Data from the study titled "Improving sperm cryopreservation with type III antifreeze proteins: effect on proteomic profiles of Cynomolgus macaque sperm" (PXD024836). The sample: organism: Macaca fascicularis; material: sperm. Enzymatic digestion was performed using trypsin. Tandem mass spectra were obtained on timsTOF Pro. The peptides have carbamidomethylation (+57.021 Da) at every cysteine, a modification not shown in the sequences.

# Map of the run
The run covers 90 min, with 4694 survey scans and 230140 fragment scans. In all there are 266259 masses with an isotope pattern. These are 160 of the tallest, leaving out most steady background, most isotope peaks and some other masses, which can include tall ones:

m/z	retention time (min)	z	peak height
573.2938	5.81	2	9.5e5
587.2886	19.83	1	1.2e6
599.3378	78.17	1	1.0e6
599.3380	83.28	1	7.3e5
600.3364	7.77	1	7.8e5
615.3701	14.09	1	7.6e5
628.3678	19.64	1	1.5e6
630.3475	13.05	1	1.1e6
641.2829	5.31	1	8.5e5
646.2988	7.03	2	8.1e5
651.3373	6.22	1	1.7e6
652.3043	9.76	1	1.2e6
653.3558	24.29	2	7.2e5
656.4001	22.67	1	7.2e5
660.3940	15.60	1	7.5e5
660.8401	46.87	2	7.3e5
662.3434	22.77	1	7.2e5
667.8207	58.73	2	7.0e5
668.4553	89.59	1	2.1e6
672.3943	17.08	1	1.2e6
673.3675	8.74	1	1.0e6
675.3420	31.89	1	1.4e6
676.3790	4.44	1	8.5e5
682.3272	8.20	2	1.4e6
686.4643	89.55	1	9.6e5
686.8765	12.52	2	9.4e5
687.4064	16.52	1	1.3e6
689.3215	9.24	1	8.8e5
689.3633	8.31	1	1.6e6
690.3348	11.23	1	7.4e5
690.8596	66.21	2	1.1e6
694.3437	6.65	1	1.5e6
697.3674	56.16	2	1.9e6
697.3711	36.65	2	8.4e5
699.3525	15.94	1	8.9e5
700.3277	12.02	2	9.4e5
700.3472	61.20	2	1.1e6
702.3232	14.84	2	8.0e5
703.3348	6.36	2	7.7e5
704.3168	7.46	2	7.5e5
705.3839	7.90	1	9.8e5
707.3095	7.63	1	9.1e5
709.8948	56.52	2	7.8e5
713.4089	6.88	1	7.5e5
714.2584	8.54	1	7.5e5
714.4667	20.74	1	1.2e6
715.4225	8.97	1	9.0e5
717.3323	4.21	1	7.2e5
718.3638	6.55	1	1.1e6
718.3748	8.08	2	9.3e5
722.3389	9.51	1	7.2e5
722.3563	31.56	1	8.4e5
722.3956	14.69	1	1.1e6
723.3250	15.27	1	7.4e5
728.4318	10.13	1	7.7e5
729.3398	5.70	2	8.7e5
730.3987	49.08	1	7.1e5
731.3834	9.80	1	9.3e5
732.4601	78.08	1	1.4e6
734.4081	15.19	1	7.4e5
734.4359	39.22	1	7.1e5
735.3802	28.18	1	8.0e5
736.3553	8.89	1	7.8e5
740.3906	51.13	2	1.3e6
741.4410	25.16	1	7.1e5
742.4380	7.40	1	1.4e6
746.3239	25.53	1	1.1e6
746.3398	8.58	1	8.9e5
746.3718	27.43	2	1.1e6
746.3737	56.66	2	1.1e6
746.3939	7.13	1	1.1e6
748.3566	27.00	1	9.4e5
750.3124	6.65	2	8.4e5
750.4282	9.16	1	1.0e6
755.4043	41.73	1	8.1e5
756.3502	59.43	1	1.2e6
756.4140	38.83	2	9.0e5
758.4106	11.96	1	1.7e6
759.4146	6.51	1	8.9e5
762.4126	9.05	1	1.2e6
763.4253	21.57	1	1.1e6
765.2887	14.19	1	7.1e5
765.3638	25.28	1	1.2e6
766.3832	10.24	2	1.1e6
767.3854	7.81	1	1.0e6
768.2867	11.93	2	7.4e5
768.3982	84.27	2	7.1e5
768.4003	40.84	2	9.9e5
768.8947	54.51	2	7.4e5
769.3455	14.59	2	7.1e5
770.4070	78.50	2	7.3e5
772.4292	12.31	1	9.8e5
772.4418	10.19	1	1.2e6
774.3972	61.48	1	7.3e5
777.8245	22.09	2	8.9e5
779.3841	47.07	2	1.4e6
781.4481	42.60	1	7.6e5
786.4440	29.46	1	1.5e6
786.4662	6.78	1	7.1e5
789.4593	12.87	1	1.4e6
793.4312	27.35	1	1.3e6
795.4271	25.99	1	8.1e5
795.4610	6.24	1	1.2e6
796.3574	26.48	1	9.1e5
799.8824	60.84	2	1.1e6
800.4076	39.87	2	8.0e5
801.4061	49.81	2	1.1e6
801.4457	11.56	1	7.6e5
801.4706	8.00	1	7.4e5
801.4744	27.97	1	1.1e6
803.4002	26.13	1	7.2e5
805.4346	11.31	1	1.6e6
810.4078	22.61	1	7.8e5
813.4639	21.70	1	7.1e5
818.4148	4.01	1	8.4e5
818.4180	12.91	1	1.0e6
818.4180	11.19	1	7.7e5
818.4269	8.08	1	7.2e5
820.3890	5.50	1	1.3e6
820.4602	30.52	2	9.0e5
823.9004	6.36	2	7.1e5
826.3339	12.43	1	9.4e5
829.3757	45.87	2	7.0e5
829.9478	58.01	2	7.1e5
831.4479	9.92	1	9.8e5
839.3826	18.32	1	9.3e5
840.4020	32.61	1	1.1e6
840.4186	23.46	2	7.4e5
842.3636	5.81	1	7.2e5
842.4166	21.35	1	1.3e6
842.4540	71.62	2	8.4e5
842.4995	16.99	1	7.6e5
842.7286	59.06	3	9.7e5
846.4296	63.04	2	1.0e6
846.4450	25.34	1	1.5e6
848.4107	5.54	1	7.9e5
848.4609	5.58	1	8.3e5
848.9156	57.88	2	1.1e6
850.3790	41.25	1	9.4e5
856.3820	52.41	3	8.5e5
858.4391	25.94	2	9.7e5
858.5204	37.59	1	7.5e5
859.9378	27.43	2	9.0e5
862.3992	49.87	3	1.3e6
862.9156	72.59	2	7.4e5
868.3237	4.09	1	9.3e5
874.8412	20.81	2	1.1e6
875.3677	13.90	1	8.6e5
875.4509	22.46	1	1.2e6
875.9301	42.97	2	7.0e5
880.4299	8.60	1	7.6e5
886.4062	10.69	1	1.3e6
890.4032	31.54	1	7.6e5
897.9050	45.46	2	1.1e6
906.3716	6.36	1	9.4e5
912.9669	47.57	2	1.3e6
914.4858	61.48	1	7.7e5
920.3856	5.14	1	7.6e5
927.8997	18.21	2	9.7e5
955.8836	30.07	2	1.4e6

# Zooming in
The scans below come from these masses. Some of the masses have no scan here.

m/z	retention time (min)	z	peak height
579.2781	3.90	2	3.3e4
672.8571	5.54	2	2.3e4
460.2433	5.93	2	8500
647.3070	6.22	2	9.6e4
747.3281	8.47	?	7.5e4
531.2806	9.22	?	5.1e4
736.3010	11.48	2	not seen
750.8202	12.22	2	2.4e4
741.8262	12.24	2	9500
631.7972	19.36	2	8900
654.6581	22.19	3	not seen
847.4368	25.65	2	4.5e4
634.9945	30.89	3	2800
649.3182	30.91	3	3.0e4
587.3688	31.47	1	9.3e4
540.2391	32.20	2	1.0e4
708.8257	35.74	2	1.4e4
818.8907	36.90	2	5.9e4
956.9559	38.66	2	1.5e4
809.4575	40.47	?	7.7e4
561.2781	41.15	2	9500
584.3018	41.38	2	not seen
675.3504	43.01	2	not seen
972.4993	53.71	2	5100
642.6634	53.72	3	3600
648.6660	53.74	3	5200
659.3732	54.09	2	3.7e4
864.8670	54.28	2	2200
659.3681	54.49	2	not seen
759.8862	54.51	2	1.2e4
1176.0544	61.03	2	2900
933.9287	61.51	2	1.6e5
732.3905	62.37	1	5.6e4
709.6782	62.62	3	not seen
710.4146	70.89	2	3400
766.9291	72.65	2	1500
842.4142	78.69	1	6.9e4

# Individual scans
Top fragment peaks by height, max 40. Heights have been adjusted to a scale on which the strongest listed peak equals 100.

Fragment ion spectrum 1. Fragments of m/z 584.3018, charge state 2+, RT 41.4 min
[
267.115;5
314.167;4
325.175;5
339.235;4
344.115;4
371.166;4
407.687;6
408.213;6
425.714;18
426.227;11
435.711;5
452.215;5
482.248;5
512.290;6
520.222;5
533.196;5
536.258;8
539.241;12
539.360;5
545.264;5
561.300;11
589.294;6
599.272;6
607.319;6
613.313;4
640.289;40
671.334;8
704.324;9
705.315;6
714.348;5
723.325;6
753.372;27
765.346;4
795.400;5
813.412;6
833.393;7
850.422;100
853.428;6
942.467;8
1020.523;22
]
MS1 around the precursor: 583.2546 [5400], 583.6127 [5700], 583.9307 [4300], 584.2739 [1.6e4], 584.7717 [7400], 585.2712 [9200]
Putative IDs:
- FGLPITNYDK	99%
Ion assignments: 425.71 y7++ | 482.25 y8++ | 539.24 y4 | 589.29 int(PITNY) | 640.29 y5 | 753.37 y6 | 833.39 y7-NH3 | 850.42 y7 | 1020.52 y9

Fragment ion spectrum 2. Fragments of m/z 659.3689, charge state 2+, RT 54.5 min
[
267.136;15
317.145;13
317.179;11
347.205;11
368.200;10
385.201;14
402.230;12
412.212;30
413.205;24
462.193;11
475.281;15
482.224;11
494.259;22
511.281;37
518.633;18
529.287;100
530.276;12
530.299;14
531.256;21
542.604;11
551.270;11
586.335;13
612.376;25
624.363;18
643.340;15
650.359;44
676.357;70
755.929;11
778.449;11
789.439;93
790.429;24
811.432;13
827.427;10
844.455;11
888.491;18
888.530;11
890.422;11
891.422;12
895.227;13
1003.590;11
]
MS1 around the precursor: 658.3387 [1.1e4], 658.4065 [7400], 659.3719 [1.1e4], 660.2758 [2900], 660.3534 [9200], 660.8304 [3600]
Putative IDs:
- QSTLVLFPGDLK	90%
Ion assignments: 317.15 b3 | 412.21 b4-H2O | 413.21 b4-NH3 | 511.28 b5-H2O | 586.34 y11-H2O++ | 624.36 b6-H2O | 650.36 parent-H2O++ | 676.36 y6 | 789.44 b7 | 888.53 y8

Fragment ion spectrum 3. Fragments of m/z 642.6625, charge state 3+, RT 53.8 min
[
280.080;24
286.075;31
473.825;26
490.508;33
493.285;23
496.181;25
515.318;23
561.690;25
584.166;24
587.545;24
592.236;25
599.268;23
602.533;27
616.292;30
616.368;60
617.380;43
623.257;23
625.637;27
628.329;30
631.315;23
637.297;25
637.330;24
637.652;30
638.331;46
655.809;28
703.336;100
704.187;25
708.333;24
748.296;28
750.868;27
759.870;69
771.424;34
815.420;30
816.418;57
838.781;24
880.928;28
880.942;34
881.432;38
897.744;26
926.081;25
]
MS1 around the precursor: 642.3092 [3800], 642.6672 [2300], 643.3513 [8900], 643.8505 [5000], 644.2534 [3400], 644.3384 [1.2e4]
Putative IDs: unassigned

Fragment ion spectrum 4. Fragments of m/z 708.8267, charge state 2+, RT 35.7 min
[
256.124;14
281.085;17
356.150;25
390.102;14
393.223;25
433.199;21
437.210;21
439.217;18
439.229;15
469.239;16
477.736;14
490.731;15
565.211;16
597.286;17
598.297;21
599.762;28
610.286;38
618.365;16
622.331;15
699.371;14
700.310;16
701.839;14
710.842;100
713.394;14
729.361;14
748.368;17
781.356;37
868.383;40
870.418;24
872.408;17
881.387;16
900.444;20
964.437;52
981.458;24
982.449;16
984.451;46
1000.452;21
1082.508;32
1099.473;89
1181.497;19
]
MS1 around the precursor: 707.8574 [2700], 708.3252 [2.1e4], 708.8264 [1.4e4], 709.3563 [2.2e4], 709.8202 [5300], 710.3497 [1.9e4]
Putative IDs:
- AFVDNCLQLHEA	90%
Ion assignments: 356.15 y3 | 390.10 int(DNC) | 433.20 b4 | 469.24 y4 | 597.29 y5 | 700.31 parent-NH3++ | 870.42 y7 | 984.45 y8 | 1099.47 y9 | 1181.50 y10-NH3

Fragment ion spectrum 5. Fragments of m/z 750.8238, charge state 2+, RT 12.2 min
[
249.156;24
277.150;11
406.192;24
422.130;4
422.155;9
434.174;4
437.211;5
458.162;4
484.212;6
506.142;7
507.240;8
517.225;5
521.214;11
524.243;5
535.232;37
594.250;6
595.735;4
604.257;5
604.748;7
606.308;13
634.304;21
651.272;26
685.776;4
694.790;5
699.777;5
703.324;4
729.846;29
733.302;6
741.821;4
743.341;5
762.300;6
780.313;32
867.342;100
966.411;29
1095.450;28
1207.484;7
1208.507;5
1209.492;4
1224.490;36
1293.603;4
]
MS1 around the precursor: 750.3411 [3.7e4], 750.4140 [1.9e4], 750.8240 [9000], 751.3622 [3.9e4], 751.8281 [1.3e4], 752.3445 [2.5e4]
Putative IDs:
- LYEEVSECENTK	99%
Ion assignments: 249.16 a2 | 277.15 b2 | 406.19 b3 | 422.16 int(YEE) | 434.17 y7++ | 507.24 a4 | 517.23 b4-H2O | 521.21 int(YEEV) | 535.23 b4 | 606.31 a5 | 634.30 b5 | 651.27 y5 | 685.78 y11-NH3++ | 703.32 b6-H2O | 741.82 parent-H2O++ | 762.30 y6-H2O | 780.31 y6 | 867.34 y7 | 966.41 y8 | 1095.45 y9 | 1224.49 y10

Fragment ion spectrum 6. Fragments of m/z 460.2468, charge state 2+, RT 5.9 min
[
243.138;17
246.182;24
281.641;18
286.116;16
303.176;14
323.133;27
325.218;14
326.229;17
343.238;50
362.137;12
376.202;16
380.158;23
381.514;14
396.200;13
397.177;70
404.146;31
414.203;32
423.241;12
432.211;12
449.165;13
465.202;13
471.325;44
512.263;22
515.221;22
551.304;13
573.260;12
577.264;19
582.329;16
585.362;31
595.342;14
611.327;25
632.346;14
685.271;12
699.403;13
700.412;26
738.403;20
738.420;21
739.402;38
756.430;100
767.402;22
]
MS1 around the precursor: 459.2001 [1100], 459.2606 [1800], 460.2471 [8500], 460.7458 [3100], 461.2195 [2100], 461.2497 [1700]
Putative IDs:
- YGNNKPVK	99%
Ion assignments: 246.18 y2 | 325.22 y3-H2O | 343.24 y3 | 414.20 int(GNNK) | 471.33 y4 | 577.26 b5 | 585.36 y5 | 699.40 y6 | 739.40 y7-NH3 | 756.43 y7

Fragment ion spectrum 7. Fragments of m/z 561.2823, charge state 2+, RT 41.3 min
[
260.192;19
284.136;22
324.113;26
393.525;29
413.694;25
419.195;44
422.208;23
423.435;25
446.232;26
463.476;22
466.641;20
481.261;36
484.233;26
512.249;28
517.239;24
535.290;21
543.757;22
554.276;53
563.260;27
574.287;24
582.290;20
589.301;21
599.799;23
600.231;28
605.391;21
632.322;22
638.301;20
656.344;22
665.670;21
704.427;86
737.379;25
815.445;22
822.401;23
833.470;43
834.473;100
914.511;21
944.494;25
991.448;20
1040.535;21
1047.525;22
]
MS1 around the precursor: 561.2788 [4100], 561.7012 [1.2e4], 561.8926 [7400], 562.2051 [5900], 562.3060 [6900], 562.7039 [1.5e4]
Putative IDs:
- CQETVLMIK	40%
Ion assignments: 260.19 y2 | 704.43 y6 | 833.47 y7 | 944.49 y8-NH3

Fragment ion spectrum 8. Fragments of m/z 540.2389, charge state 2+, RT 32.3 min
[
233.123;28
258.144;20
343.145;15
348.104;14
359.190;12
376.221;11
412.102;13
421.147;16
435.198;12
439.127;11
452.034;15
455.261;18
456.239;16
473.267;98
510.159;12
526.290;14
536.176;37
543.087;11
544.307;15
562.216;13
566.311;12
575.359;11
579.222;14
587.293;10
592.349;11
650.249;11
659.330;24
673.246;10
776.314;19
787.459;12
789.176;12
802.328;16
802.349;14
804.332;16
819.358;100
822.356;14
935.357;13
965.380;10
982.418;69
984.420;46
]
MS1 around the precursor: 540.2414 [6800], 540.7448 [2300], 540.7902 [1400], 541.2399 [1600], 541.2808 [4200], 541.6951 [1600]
Putative IDs:
- PYCDAPTQK	99%
Ion assignments: 233.12 a2 | 258.14 y2-NH3 | 359.19 y3-NH3 | 421.15 b3 | 439.13 int(YCD) | 455.26 y4-H2O | 456.24 y4-NH3 | 473.27 y4 | 510.16 int(YCDA) | 526.29 y5-H2O | 536.18 b4 | 544.31 y5 | 659.33 y6 | 802.33 y7-NH3 | 819.36 y7 | 982.42 y8

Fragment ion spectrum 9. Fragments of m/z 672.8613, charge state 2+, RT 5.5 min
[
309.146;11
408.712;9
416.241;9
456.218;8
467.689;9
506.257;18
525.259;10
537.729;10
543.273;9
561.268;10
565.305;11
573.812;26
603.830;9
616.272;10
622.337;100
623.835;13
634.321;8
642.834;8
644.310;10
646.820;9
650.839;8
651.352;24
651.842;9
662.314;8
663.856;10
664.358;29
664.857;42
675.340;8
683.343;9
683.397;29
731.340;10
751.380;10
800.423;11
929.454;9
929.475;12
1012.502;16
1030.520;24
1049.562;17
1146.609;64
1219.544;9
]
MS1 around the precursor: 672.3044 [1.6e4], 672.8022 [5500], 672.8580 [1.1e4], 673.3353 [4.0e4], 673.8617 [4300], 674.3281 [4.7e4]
Putative IDs:
- TPPQTHPVATPAK	99%
Ion assignments: 416.24 y4 | 525.26 b5 | 561.27 int(PPQTH) | 565.31 y11-NH3++ | 573.81 y11++ | 622.34 y12++ | 634.32 a6 | 644.31 b6-H2O | 662.31 b6 | 663.86 parent-H2O++ | 683.40 y7 | 929.48 b9 | 1012.50 b10-H2O | 1030.52 b10 | 1049.56 y10 | 1146.61 y11

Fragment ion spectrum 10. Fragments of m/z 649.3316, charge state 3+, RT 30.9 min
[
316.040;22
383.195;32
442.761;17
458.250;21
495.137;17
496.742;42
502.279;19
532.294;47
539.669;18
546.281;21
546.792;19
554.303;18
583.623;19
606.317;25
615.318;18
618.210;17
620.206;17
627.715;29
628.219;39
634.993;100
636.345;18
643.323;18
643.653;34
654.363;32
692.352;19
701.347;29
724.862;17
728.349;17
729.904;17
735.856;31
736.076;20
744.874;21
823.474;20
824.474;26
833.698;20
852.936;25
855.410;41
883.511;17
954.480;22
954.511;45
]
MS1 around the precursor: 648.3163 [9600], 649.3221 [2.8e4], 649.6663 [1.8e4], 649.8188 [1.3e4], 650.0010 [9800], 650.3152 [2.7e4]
Putative IDs:
- RPEK[+43.0058]VIGMHYFSPVDK	35%
Ion assignments: 383.20 b3 | 458.25 y4 | 496.74 y8++ | 546.28 b9++ | 554.30 b4 | 636.35 b5-NH3 | 643.32 parent-H2O+++ | 643.65 parent-NH3+++ | 692.35 y6 | 701.35 b11++ | 735.86 b12-H2O++ | 744.87 b12++ | 823.47 b7 | 855.41 y7 | 954.51 b8

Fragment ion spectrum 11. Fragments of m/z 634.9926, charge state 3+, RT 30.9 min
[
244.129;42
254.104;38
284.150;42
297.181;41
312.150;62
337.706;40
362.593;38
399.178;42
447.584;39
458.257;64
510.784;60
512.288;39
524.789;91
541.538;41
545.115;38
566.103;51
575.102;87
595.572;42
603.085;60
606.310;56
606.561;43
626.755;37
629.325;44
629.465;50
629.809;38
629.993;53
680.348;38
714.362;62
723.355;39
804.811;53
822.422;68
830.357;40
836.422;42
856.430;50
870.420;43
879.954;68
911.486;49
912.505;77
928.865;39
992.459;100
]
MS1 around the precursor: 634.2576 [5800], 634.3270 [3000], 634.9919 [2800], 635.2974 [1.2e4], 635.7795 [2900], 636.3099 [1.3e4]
Putative IDs:
- RPEKVIGMHYFSPVDK	60%
Ion assignments: 244.13 y2-H2O | 458.26 y4 | 524.79 b9++ | 606.31 b10++ | 629.33 parent-NH3+++ | 714.36 b12-H2O++ | 870.42 b15-NH3++

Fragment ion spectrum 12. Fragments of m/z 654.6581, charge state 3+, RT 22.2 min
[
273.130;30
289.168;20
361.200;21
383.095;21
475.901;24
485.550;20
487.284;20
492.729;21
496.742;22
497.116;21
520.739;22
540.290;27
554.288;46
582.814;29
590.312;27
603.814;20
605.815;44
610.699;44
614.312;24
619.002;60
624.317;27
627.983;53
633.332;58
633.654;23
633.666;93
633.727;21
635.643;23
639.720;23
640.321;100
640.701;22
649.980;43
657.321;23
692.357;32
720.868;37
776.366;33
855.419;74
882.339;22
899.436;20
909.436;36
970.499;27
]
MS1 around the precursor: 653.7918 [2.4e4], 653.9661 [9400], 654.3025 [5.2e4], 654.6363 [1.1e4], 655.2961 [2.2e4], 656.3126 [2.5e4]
Putative IDs: unknown

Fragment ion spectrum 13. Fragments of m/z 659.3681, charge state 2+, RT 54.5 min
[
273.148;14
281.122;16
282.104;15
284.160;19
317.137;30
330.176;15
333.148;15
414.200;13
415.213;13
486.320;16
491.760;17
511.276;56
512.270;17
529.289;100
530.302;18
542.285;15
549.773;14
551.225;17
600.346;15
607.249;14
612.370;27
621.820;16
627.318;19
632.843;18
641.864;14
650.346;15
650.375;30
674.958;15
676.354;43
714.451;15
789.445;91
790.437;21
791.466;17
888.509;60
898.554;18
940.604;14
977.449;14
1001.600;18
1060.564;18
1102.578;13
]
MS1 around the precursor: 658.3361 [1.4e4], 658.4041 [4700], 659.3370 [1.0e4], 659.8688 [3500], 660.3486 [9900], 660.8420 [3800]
The same precursor as scan 2 and at about the same time. Shared peaks include scan 2's b3, b7, y6 and y8.
Putative IDs:
- QSTLVLFPGDLK	90%
Ion assignments: 317.14 b3 | 330.18 y6-NH3++ | 415.21 y4-NH3 | 511.28 b5-H2O | 512.27 b5-NH3 | 529.29 b5 | 650.38 parent-H2O++ | 676.35 y6 | 789.45 b7 | 888.51 y8 | 1001.60 y9

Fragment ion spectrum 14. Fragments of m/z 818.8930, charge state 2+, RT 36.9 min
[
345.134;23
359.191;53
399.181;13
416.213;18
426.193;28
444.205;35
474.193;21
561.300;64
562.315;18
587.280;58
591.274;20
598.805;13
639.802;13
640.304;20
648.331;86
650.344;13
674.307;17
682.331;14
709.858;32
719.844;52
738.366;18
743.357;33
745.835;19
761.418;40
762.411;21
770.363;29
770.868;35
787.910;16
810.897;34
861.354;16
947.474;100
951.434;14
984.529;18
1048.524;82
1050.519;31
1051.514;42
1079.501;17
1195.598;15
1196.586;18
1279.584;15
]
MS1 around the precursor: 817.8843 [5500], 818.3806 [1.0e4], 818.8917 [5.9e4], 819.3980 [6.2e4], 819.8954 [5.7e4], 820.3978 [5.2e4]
Putative IDs:
- MSHLGRPDGVPMPDK	65%
Ion assignments: 359.19 y3 | 587.28 y5 | 639.80 b12++ | 640.30 b12++ iso1 | 682.33 b6 | 709.86 y13++ | 743.36 y7 | 745.84 b14++ | 951.43 b9 | 1050.52 b10

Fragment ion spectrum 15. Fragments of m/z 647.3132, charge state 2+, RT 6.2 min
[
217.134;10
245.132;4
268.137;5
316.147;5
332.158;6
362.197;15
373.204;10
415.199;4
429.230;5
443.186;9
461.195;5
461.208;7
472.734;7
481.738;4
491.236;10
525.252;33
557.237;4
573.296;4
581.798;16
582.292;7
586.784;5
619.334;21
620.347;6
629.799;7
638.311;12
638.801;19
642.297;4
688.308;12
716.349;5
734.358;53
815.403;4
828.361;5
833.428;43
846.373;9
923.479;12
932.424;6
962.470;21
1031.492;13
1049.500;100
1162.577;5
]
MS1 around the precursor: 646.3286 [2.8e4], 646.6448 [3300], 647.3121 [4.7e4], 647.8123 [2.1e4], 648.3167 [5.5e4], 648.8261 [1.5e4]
Putative IDs:
- MISEVDKEGTGK	99%
Ion assignments: 217.13 a2 | 245.13 b2 | 316.15 int(SEV) | 332.16 b3 | 362.20 y4 | 429.23 int(ISEV) | 443.19 b4-H2O | 461.21 b4 | 472.73 y9-H2O++ | 481.74 y9++ | 491.24 y5 | 525.25 y10++ | 573.30 y11-NH3++ | 581.80 y11++ | 619.33 y6 | 638.31 parent-H2O++ | 638.80 parent-NH3++ | 716.35 y7-H2O | 734.36 y7 | 815.40 y8-H2O | 833.43 y8 | 932.42 b8 | 962.47 y9 | 1031.49 y10-H2O | 1049.50 y10 | 1162.58 y11

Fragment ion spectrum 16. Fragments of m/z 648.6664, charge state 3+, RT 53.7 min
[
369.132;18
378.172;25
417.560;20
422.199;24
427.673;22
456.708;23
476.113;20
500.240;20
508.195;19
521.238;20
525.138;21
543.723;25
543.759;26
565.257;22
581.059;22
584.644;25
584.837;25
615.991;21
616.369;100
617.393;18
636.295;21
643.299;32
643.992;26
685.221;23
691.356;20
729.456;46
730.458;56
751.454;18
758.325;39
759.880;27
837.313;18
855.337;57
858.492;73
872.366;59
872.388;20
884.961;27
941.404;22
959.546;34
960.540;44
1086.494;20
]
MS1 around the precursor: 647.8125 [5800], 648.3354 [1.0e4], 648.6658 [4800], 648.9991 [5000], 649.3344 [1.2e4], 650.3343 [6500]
Putative IDs:
- KQEQEDNLTEITNLLR	90%
Ion assignments: 543.76 b9++ | 584.84 y10-H2O++ | 616.37 y5 | 643.30 b5 | 729.46 y6 | 758.33 b6 | 855.34 b7-NH3 | 858.49 y7 | 872.37 b7 | 959.55 y8 | 1086.49 b9

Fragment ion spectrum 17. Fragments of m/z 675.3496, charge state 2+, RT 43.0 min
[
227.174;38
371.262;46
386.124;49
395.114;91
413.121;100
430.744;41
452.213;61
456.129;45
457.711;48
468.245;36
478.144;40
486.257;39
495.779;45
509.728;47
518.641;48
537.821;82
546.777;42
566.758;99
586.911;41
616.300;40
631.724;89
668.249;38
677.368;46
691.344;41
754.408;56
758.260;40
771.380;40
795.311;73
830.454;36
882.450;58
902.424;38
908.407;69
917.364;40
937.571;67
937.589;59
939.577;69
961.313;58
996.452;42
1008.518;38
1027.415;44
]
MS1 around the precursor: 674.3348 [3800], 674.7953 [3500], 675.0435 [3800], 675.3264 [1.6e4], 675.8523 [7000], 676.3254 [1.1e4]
Putative IDs:
- DCHPWVLPVVK	70%
Ion assignments: 395.11 b3-H2O | 413.12 b3 | 537.82 y9++ | 795.31 b6 | 908.41 b7 | 937.59 y8

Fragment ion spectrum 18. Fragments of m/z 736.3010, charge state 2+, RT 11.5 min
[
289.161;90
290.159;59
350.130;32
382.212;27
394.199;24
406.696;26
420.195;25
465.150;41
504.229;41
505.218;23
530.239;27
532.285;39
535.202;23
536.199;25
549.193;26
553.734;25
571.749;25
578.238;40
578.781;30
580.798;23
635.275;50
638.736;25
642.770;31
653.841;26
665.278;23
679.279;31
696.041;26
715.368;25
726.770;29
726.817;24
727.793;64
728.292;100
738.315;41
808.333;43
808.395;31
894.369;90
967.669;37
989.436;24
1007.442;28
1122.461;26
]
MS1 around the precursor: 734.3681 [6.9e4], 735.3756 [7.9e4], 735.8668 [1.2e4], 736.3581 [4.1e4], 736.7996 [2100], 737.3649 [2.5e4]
Putative IDs:
- DSFDISCDKDNR	99%
Ion assignments: 289.16 y2 | 350.13 b3 | 465.15 b4 | 504.23 y8++ | 532.29 y4 | 578.24 b5 | 635.28 y10++ | 665.28 b6 | 727.79 parent-NH3++ | 728.29 parent-NH3++ iso1 | 894.37 y7 | 989.44 y8-H2O | 1007.44 y8 | 1122.46 y9

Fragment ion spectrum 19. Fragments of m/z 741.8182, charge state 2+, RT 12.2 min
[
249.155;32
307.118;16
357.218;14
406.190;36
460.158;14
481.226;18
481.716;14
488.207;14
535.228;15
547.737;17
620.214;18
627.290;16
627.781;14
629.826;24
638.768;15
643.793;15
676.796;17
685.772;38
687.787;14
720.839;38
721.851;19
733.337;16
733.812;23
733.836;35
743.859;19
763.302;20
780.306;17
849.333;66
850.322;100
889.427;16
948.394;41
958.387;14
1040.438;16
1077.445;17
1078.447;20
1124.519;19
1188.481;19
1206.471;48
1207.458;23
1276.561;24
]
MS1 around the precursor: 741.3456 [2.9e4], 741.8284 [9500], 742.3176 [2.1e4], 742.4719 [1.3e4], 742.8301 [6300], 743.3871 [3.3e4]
Putative IDs:
- LYEEVS[-18.0106]ECENTK	35%
Ion assignments: 249.16 a2 | 406.19 b3 | 535.23 b4 | 780.31 y6 | 849.33 y7 | 948.39 y8 | 1077.45 y9 | 1078.45 y9 iso1 | 1188.48 y10-H2O | 1206.47 y10

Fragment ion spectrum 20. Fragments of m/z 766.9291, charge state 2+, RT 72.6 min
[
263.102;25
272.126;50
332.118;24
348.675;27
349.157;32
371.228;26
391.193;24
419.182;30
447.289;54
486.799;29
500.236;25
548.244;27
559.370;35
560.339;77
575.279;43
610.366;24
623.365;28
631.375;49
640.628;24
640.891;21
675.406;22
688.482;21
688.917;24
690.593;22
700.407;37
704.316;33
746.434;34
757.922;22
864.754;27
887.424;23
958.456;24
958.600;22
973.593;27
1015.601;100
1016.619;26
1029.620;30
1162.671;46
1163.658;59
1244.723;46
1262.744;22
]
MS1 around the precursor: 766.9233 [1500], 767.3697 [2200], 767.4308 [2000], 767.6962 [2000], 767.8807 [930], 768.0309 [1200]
Putative IDs:
- DGVVFGVEKLVLSK[+43.0058]	20%
- DGVVFGVEK[+43.0058]LVLSK	15%
Positional isomers that this scan does not fully resolve.
Ion assignments, assuming the first: 272.13 b3 | 371.23 int(EKL) | 575.28 b6 | 631.38 y11++ | 700.41 y13-H2O++ | 757.92 parent-H2O++ | 958.60 y8 | 1015.60 y9 | 1162.67 y10 | 1244.72 y11-NH3

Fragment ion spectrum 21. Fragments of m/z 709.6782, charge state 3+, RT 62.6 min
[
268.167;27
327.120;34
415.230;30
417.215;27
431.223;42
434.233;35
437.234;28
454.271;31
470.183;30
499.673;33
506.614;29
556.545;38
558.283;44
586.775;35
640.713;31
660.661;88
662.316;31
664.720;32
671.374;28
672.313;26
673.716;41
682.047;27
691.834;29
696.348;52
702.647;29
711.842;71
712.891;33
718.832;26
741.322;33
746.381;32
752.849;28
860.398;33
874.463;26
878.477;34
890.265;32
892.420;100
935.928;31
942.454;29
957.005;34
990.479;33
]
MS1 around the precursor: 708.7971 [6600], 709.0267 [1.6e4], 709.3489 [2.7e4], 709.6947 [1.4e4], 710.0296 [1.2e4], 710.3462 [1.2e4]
Putative IDs:
- FPVDFVTADKFDENAQVGK	75%
Ion assignments: 691.83 b12++ | 711.84 y13++ | 752.85 y14-NH3++ | 860.40 y8 | 892.42 y16++ | 990.48 y18++

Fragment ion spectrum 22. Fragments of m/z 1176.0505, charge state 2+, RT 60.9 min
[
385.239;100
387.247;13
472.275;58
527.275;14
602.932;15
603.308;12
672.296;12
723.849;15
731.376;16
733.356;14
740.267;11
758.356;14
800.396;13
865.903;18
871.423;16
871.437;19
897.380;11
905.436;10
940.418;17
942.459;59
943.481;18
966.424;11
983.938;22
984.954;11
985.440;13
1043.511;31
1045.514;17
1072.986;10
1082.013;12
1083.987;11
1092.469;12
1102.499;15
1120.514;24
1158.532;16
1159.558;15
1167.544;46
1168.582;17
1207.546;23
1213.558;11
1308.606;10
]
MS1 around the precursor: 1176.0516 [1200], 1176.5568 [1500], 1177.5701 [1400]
Putative IDs:
- SPLQTCLAATTSNTSSQMSPVGL	99%
Ion assignments: 385.24 y4 | 472.28 y5 | 527.28 b5 | 603.31 y6 | 731.38 y7 | 800.40 b7 | 871.44 b8 | 905.44 y9 | 942.46 b9 | 1043.51 b10 | 1102.50 y11-H2O | 1120.51 y11 | 1167.54 parent-NH3++ | 1207.55 y12 | 1213.56 b12-H2O | 1308.61 y13

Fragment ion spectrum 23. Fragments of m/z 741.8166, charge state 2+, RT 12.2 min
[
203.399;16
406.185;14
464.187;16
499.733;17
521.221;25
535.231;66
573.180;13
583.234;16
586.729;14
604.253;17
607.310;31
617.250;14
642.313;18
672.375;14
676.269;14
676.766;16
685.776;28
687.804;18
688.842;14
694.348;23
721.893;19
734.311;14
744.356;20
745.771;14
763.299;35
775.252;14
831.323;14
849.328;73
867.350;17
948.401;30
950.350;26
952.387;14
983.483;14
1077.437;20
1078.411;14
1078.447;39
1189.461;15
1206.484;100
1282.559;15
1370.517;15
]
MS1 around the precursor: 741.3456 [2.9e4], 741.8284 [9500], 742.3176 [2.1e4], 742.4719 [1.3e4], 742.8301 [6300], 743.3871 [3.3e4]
Putative IDs:
- LYEEVSECENT[-18.0106]K	15%
- LYEEVS[-18.0106]ECENTK	10%
- LYEEVSECE[-18.0106]NTK	5%
- LYEEVSE[-18.0106]CENTK	5%
Positional isomers that this scan does not fully resolve.
Ion assignments, assuming the first: 406.19 b3 | 521.22 int(YEEV) | 535.23 b4 | 676.27 y11-H2O++ | 676.77 y11-NH3++ | 831.32 y7-H2O | 849.33 y7 | 948.40 y8 | 1077.44 y9 | 1189.46 y10-NH3 | 1206.48 y10

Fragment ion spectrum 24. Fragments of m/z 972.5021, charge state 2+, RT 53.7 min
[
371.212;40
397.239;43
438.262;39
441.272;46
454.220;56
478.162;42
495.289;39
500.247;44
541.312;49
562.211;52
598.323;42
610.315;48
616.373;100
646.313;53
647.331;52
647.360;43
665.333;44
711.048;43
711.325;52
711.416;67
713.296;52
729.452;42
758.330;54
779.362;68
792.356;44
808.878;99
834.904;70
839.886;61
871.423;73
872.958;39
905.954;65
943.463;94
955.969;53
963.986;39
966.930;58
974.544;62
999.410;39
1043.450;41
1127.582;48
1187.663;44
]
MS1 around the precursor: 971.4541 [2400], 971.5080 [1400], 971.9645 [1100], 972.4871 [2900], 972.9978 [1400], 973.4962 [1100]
The same neutral mass as scan 16, at another charge and at about the same time. The peaks in common include that scan's b6, y5 and y6.
Putative IDs:
- KQEQEDNLTEITNLLR	60%
Ion assignments: 616.37 y5 | 729.45 y6 | 758.33 b6 | 963.99 parent-NH3++

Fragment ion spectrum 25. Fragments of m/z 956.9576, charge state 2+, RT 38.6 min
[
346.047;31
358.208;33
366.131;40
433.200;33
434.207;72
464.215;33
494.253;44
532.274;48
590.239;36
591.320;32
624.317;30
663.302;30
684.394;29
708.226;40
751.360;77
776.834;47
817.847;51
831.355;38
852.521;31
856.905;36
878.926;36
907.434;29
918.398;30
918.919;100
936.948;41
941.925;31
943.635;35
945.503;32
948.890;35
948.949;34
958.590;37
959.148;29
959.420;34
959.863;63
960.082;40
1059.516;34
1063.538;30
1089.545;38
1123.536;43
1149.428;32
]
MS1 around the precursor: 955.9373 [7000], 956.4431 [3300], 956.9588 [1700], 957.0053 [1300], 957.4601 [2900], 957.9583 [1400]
Putative IDs:
- FLDGVSSSNVGVQEPYSK	90%
Ion assignments: 433.20 b4 | 494.25 y4 | 532.27 b5 | 751.36 y6 | 907.43 b9

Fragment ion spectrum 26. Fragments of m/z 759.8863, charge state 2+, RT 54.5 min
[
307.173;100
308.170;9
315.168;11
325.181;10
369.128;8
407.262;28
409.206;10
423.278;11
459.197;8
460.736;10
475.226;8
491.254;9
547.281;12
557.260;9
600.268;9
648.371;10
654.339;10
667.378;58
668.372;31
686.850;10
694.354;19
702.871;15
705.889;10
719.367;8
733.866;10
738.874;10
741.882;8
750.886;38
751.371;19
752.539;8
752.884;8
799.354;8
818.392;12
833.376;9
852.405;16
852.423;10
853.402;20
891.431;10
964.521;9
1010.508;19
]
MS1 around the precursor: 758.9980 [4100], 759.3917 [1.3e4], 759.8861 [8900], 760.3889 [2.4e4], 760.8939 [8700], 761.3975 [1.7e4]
Putative IDs:
- NPLTT[-18.0106]VEDPYLFK	70%
- NPLT[-18.0106]TVEDPYLFK	15%
Positional isomers that this scan does not fully resolve.
Ion assignments, assuming the first: 307.17 b3-H2O | 325.18 b3 | 407.26 y3 | 409.21 b4-NH3 | 491.25 b5-H2O | 547.28 y9++ | 654.34 y11++ | 667.38 y5 | 694.35 y12-NH3++ | 702.87 y12++ | 719.37 b7-H2O | 750.89 parent-H2O++ | 751.37 parent-NH3++ | 852.41 b8 | 1010.51 y8

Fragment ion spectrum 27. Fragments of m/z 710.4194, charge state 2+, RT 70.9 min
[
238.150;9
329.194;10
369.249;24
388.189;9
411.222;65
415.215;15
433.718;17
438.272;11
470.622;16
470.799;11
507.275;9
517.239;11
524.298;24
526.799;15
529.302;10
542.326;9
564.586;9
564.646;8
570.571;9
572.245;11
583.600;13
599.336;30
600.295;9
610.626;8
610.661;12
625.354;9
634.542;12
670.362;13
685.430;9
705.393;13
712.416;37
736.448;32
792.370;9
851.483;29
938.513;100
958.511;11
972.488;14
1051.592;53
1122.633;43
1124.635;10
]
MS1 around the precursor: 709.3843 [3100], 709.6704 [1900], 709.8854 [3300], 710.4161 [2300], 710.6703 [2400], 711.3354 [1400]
Putative IDs:
- IALALSDLVIYTK	99%
Ion assignments: 369.25 b4 | 411.22 y3 | 415.22 int(SDLV) | 507.28 y4-NH3 | 524.30 y4 | 736.45 y6 | 851.48 y7 | 938.51 y8 | 1051.59 y9 | 1122.63 y10

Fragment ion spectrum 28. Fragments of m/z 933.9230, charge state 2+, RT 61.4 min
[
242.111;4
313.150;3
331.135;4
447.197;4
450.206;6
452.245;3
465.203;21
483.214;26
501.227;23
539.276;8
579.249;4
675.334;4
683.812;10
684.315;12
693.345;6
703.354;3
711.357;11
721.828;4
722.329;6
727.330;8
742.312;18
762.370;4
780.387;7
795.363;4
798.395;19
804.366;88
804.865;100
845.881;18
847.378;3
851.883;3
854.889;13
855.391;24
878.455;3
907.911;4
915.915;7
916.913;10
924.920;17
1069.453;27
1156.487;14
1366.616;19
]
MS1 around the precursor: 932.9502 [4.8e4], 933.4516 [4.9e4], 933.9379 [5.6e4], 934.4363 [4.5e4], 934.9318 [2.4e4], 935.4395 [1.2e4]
Putative IDs:
- ASTPGSPLSPTEYEHFF	99%
Ion assignments: 242.11 b3-H2O | 313.15 y2 | 450.21 y3 | 452.25 int(PGSPL) | 483.21 b6-H2O | 501.23 b6 | 539.28 int(PGSPLS) | 579.25 y4 | 683.81 y11++ | 684.32 y11++ iso1 | 693.35 b8-H2O | 711.36 b8 | 727.33 y12++ | 742.31 y5 | 780.39 b9-H2O | 795.36 y14-H2O++ | 798.40 b9 | 804.37 y14++ | 804.87 y14++ iso1 | 845.88 y15-H2O++ | 854.89 y15++ | 855.39 y15++ iso1 | 924.92 parent-H2O++ | 1069.45 y8 | 1156.49 y9 | 1366.62 y11

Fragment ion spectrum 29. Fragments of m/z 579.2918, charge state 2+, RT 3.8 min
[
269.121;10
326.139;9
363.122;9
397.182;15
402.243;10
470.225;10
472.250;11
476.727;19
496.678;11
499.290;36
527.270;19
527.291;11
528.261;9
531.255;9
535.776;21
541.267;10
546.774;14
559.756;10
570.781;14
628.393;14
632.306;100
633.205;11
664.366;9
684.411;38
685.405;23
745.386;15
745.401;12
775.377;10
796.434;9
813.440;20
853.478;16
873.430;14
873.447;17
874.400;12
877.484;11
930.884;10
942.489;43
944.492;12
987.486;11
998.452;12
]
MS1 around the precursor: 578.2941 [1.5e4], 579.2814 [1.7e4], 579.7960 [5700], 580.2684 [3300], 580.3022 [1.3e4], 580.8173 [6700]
Putative IDs:
- SQEEGKPLGGR	99%
Ion assignments: 402.24 y4 | 499.29 y5 | 527.27 y10-NH3++ | 535.78 y10++ | 570.78 parent-NH3++ | 684.41 y7 | 796.43 y8-NH3 | 813.44 y8 | 942.49 y9

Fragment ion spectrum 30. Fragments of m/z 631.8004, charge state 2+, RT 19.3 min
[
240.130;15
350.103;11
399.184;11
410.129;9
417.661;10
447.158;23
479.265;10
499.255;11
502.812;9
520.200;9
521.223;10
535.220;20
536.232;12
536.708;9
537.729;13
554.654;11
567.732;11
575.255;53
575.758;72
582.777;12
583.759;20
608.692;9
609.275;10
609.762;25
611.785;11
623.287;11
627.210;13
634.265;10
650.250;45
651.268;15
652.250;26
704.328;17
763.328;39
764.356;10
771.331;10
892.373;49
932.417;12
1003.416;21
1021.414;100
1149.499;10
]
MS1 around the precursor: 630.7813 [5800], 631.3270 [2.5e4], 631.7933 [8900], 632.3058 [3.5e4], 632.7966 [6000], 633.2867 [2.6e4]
Putative IDs:
- LKEELDACER	99%
Ion assignments: 447.16 y3-NH3 | 535.22 y4 | 536.23 b9-NH3++ | 575.26 y9++ | 575.76 y9++ iso1 | 623.29 parent-NH3++ | 650.25 y5 | 763.33 y6 | 892.37 y7 | 1003.42 y8-H2O | 1021.41 y8 | 1149.50 y9

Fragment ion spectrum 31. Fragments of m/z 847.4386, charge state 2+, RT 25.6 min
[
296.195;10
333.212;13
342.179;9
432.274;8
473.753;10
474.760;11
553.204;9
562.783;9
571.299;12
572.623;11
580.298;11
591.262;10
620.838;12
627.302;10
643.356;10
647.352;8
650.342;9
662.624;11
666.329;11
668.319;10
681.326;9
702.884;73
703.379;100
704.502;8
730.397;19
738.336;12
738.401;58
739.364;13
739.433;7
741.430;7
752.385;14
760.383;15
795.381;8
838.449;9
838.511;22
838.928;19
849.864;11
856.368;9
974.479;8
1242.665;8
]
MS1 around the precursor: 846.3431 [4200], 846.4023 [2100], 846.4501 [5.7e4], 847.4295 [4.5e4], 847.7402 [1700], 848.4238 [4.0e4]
Putative IDs:
- SMAPGFQHVGHLVSVK	90%
Ion assignments: 333.21 y3 | 432.27 y4 | 591.26 b6 | 666.33 int(PGFQHV) | 681.33 b13++ | 702.88 y13++ | 738.40 y14++ | 739.43 y7 | 838.45 parent-H2O++ | 838.51 y8 | 838.93 parent-NH3++ | 856.37 b8

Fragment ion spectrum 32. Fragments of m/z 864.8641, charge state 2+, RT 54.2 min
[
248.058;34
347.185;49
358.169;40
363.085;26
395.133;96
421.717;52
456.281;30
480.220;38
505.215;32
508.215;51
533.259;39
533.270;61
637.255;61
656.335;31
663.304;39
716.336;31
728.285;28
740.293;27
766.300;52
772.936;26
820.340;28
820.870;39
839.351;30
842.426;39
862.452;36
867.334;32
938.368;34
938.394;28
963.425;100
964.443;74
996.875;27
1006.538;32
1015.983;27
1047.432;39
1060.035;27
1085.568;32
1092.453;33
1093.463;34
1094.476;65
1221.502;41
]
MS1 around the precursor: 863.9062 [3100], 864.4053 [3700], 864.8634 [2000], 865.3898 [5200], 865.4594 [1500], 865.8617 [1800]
Putative IDs:
- SCFLEETAEEWAEK	90%
Ion assignments: 347.19 y3 | 395.13 b3 | 480.22 a4 | 508.22 b4 | 533.27 y4 | 637.26 b5 | 766.30 b6 | 839.35 a7 | 867.33 b7 | 938.39 b8 | 963.43 y8 | 1092.45 y9 | 1093.46 y9 iso1 | 1221.50 y10

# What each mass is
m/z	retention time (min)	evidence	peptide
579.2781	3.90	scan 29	SQEEGKPLGGR
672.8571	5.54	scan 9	TPPQTHPVATPAK
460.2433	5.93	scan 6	YGNNKPVK
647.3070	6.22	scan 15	MISEVDKEGTGK
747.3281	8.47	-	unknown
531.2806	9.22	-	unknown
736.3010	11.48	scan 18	DSFDISCDKDNR
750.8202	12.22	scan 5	LYEEVSECENTK
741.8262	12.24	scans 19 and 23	LYEEVS[-18.0106]ECENTK (only a guess)
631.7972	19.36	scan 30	LKEELDACER
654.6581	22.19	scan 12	unknown
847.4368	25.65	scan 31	SMAPGFQHVGHLVSVK
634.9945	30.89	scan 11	RPEKVIGMHYFSPVDK (uncertain)
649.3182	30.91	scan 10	RPEK[+43.0058]VIGMHYFSPVDK (only a guess)
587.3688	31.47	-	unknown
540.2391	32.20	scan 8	PYCDAPTQK
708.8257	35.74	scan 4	AFVDNCLQLHEA
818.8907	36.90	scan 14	MSHLGRPDGVPMPDK (uncertain)
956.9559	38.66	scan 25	FLDGVSSSNVGVQEPYSK
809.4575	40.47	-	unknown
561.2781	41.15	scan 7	CQETVLMIK (only a guess)
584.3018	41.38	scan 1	FGLPITNYDK
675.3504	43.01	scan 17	DCHPWVLPVVK (uncertain)
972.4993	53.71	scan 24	KQEQEDNLTEITNLLR (uncertain)
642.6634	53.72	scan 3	unknown
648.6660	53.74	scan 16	KQEQEDNLTEITNLLR
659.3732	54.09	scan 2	QSTLVLFPGDLK
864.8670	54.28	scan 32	SCFLEETAEEWAEK
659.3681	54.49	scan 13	QSTLVLFPGDLK
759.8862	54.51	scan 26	NPLTT[-18.0106]VEDPYLFK (site uncertain)
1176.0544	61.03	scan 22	SPLQTCLAATTSNTSSQMSPVGL
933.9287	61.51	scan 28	ASTPGSPLSPTEYEHFF
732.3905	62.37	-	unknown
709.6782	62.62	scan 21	FPVDFVTADKFDENAQVGK (uncertain)
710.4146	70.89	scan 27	IALALSDLVIYTK
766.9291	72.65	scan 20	DGVVFGVEKLVLSK[+43.0058] (only a guess)
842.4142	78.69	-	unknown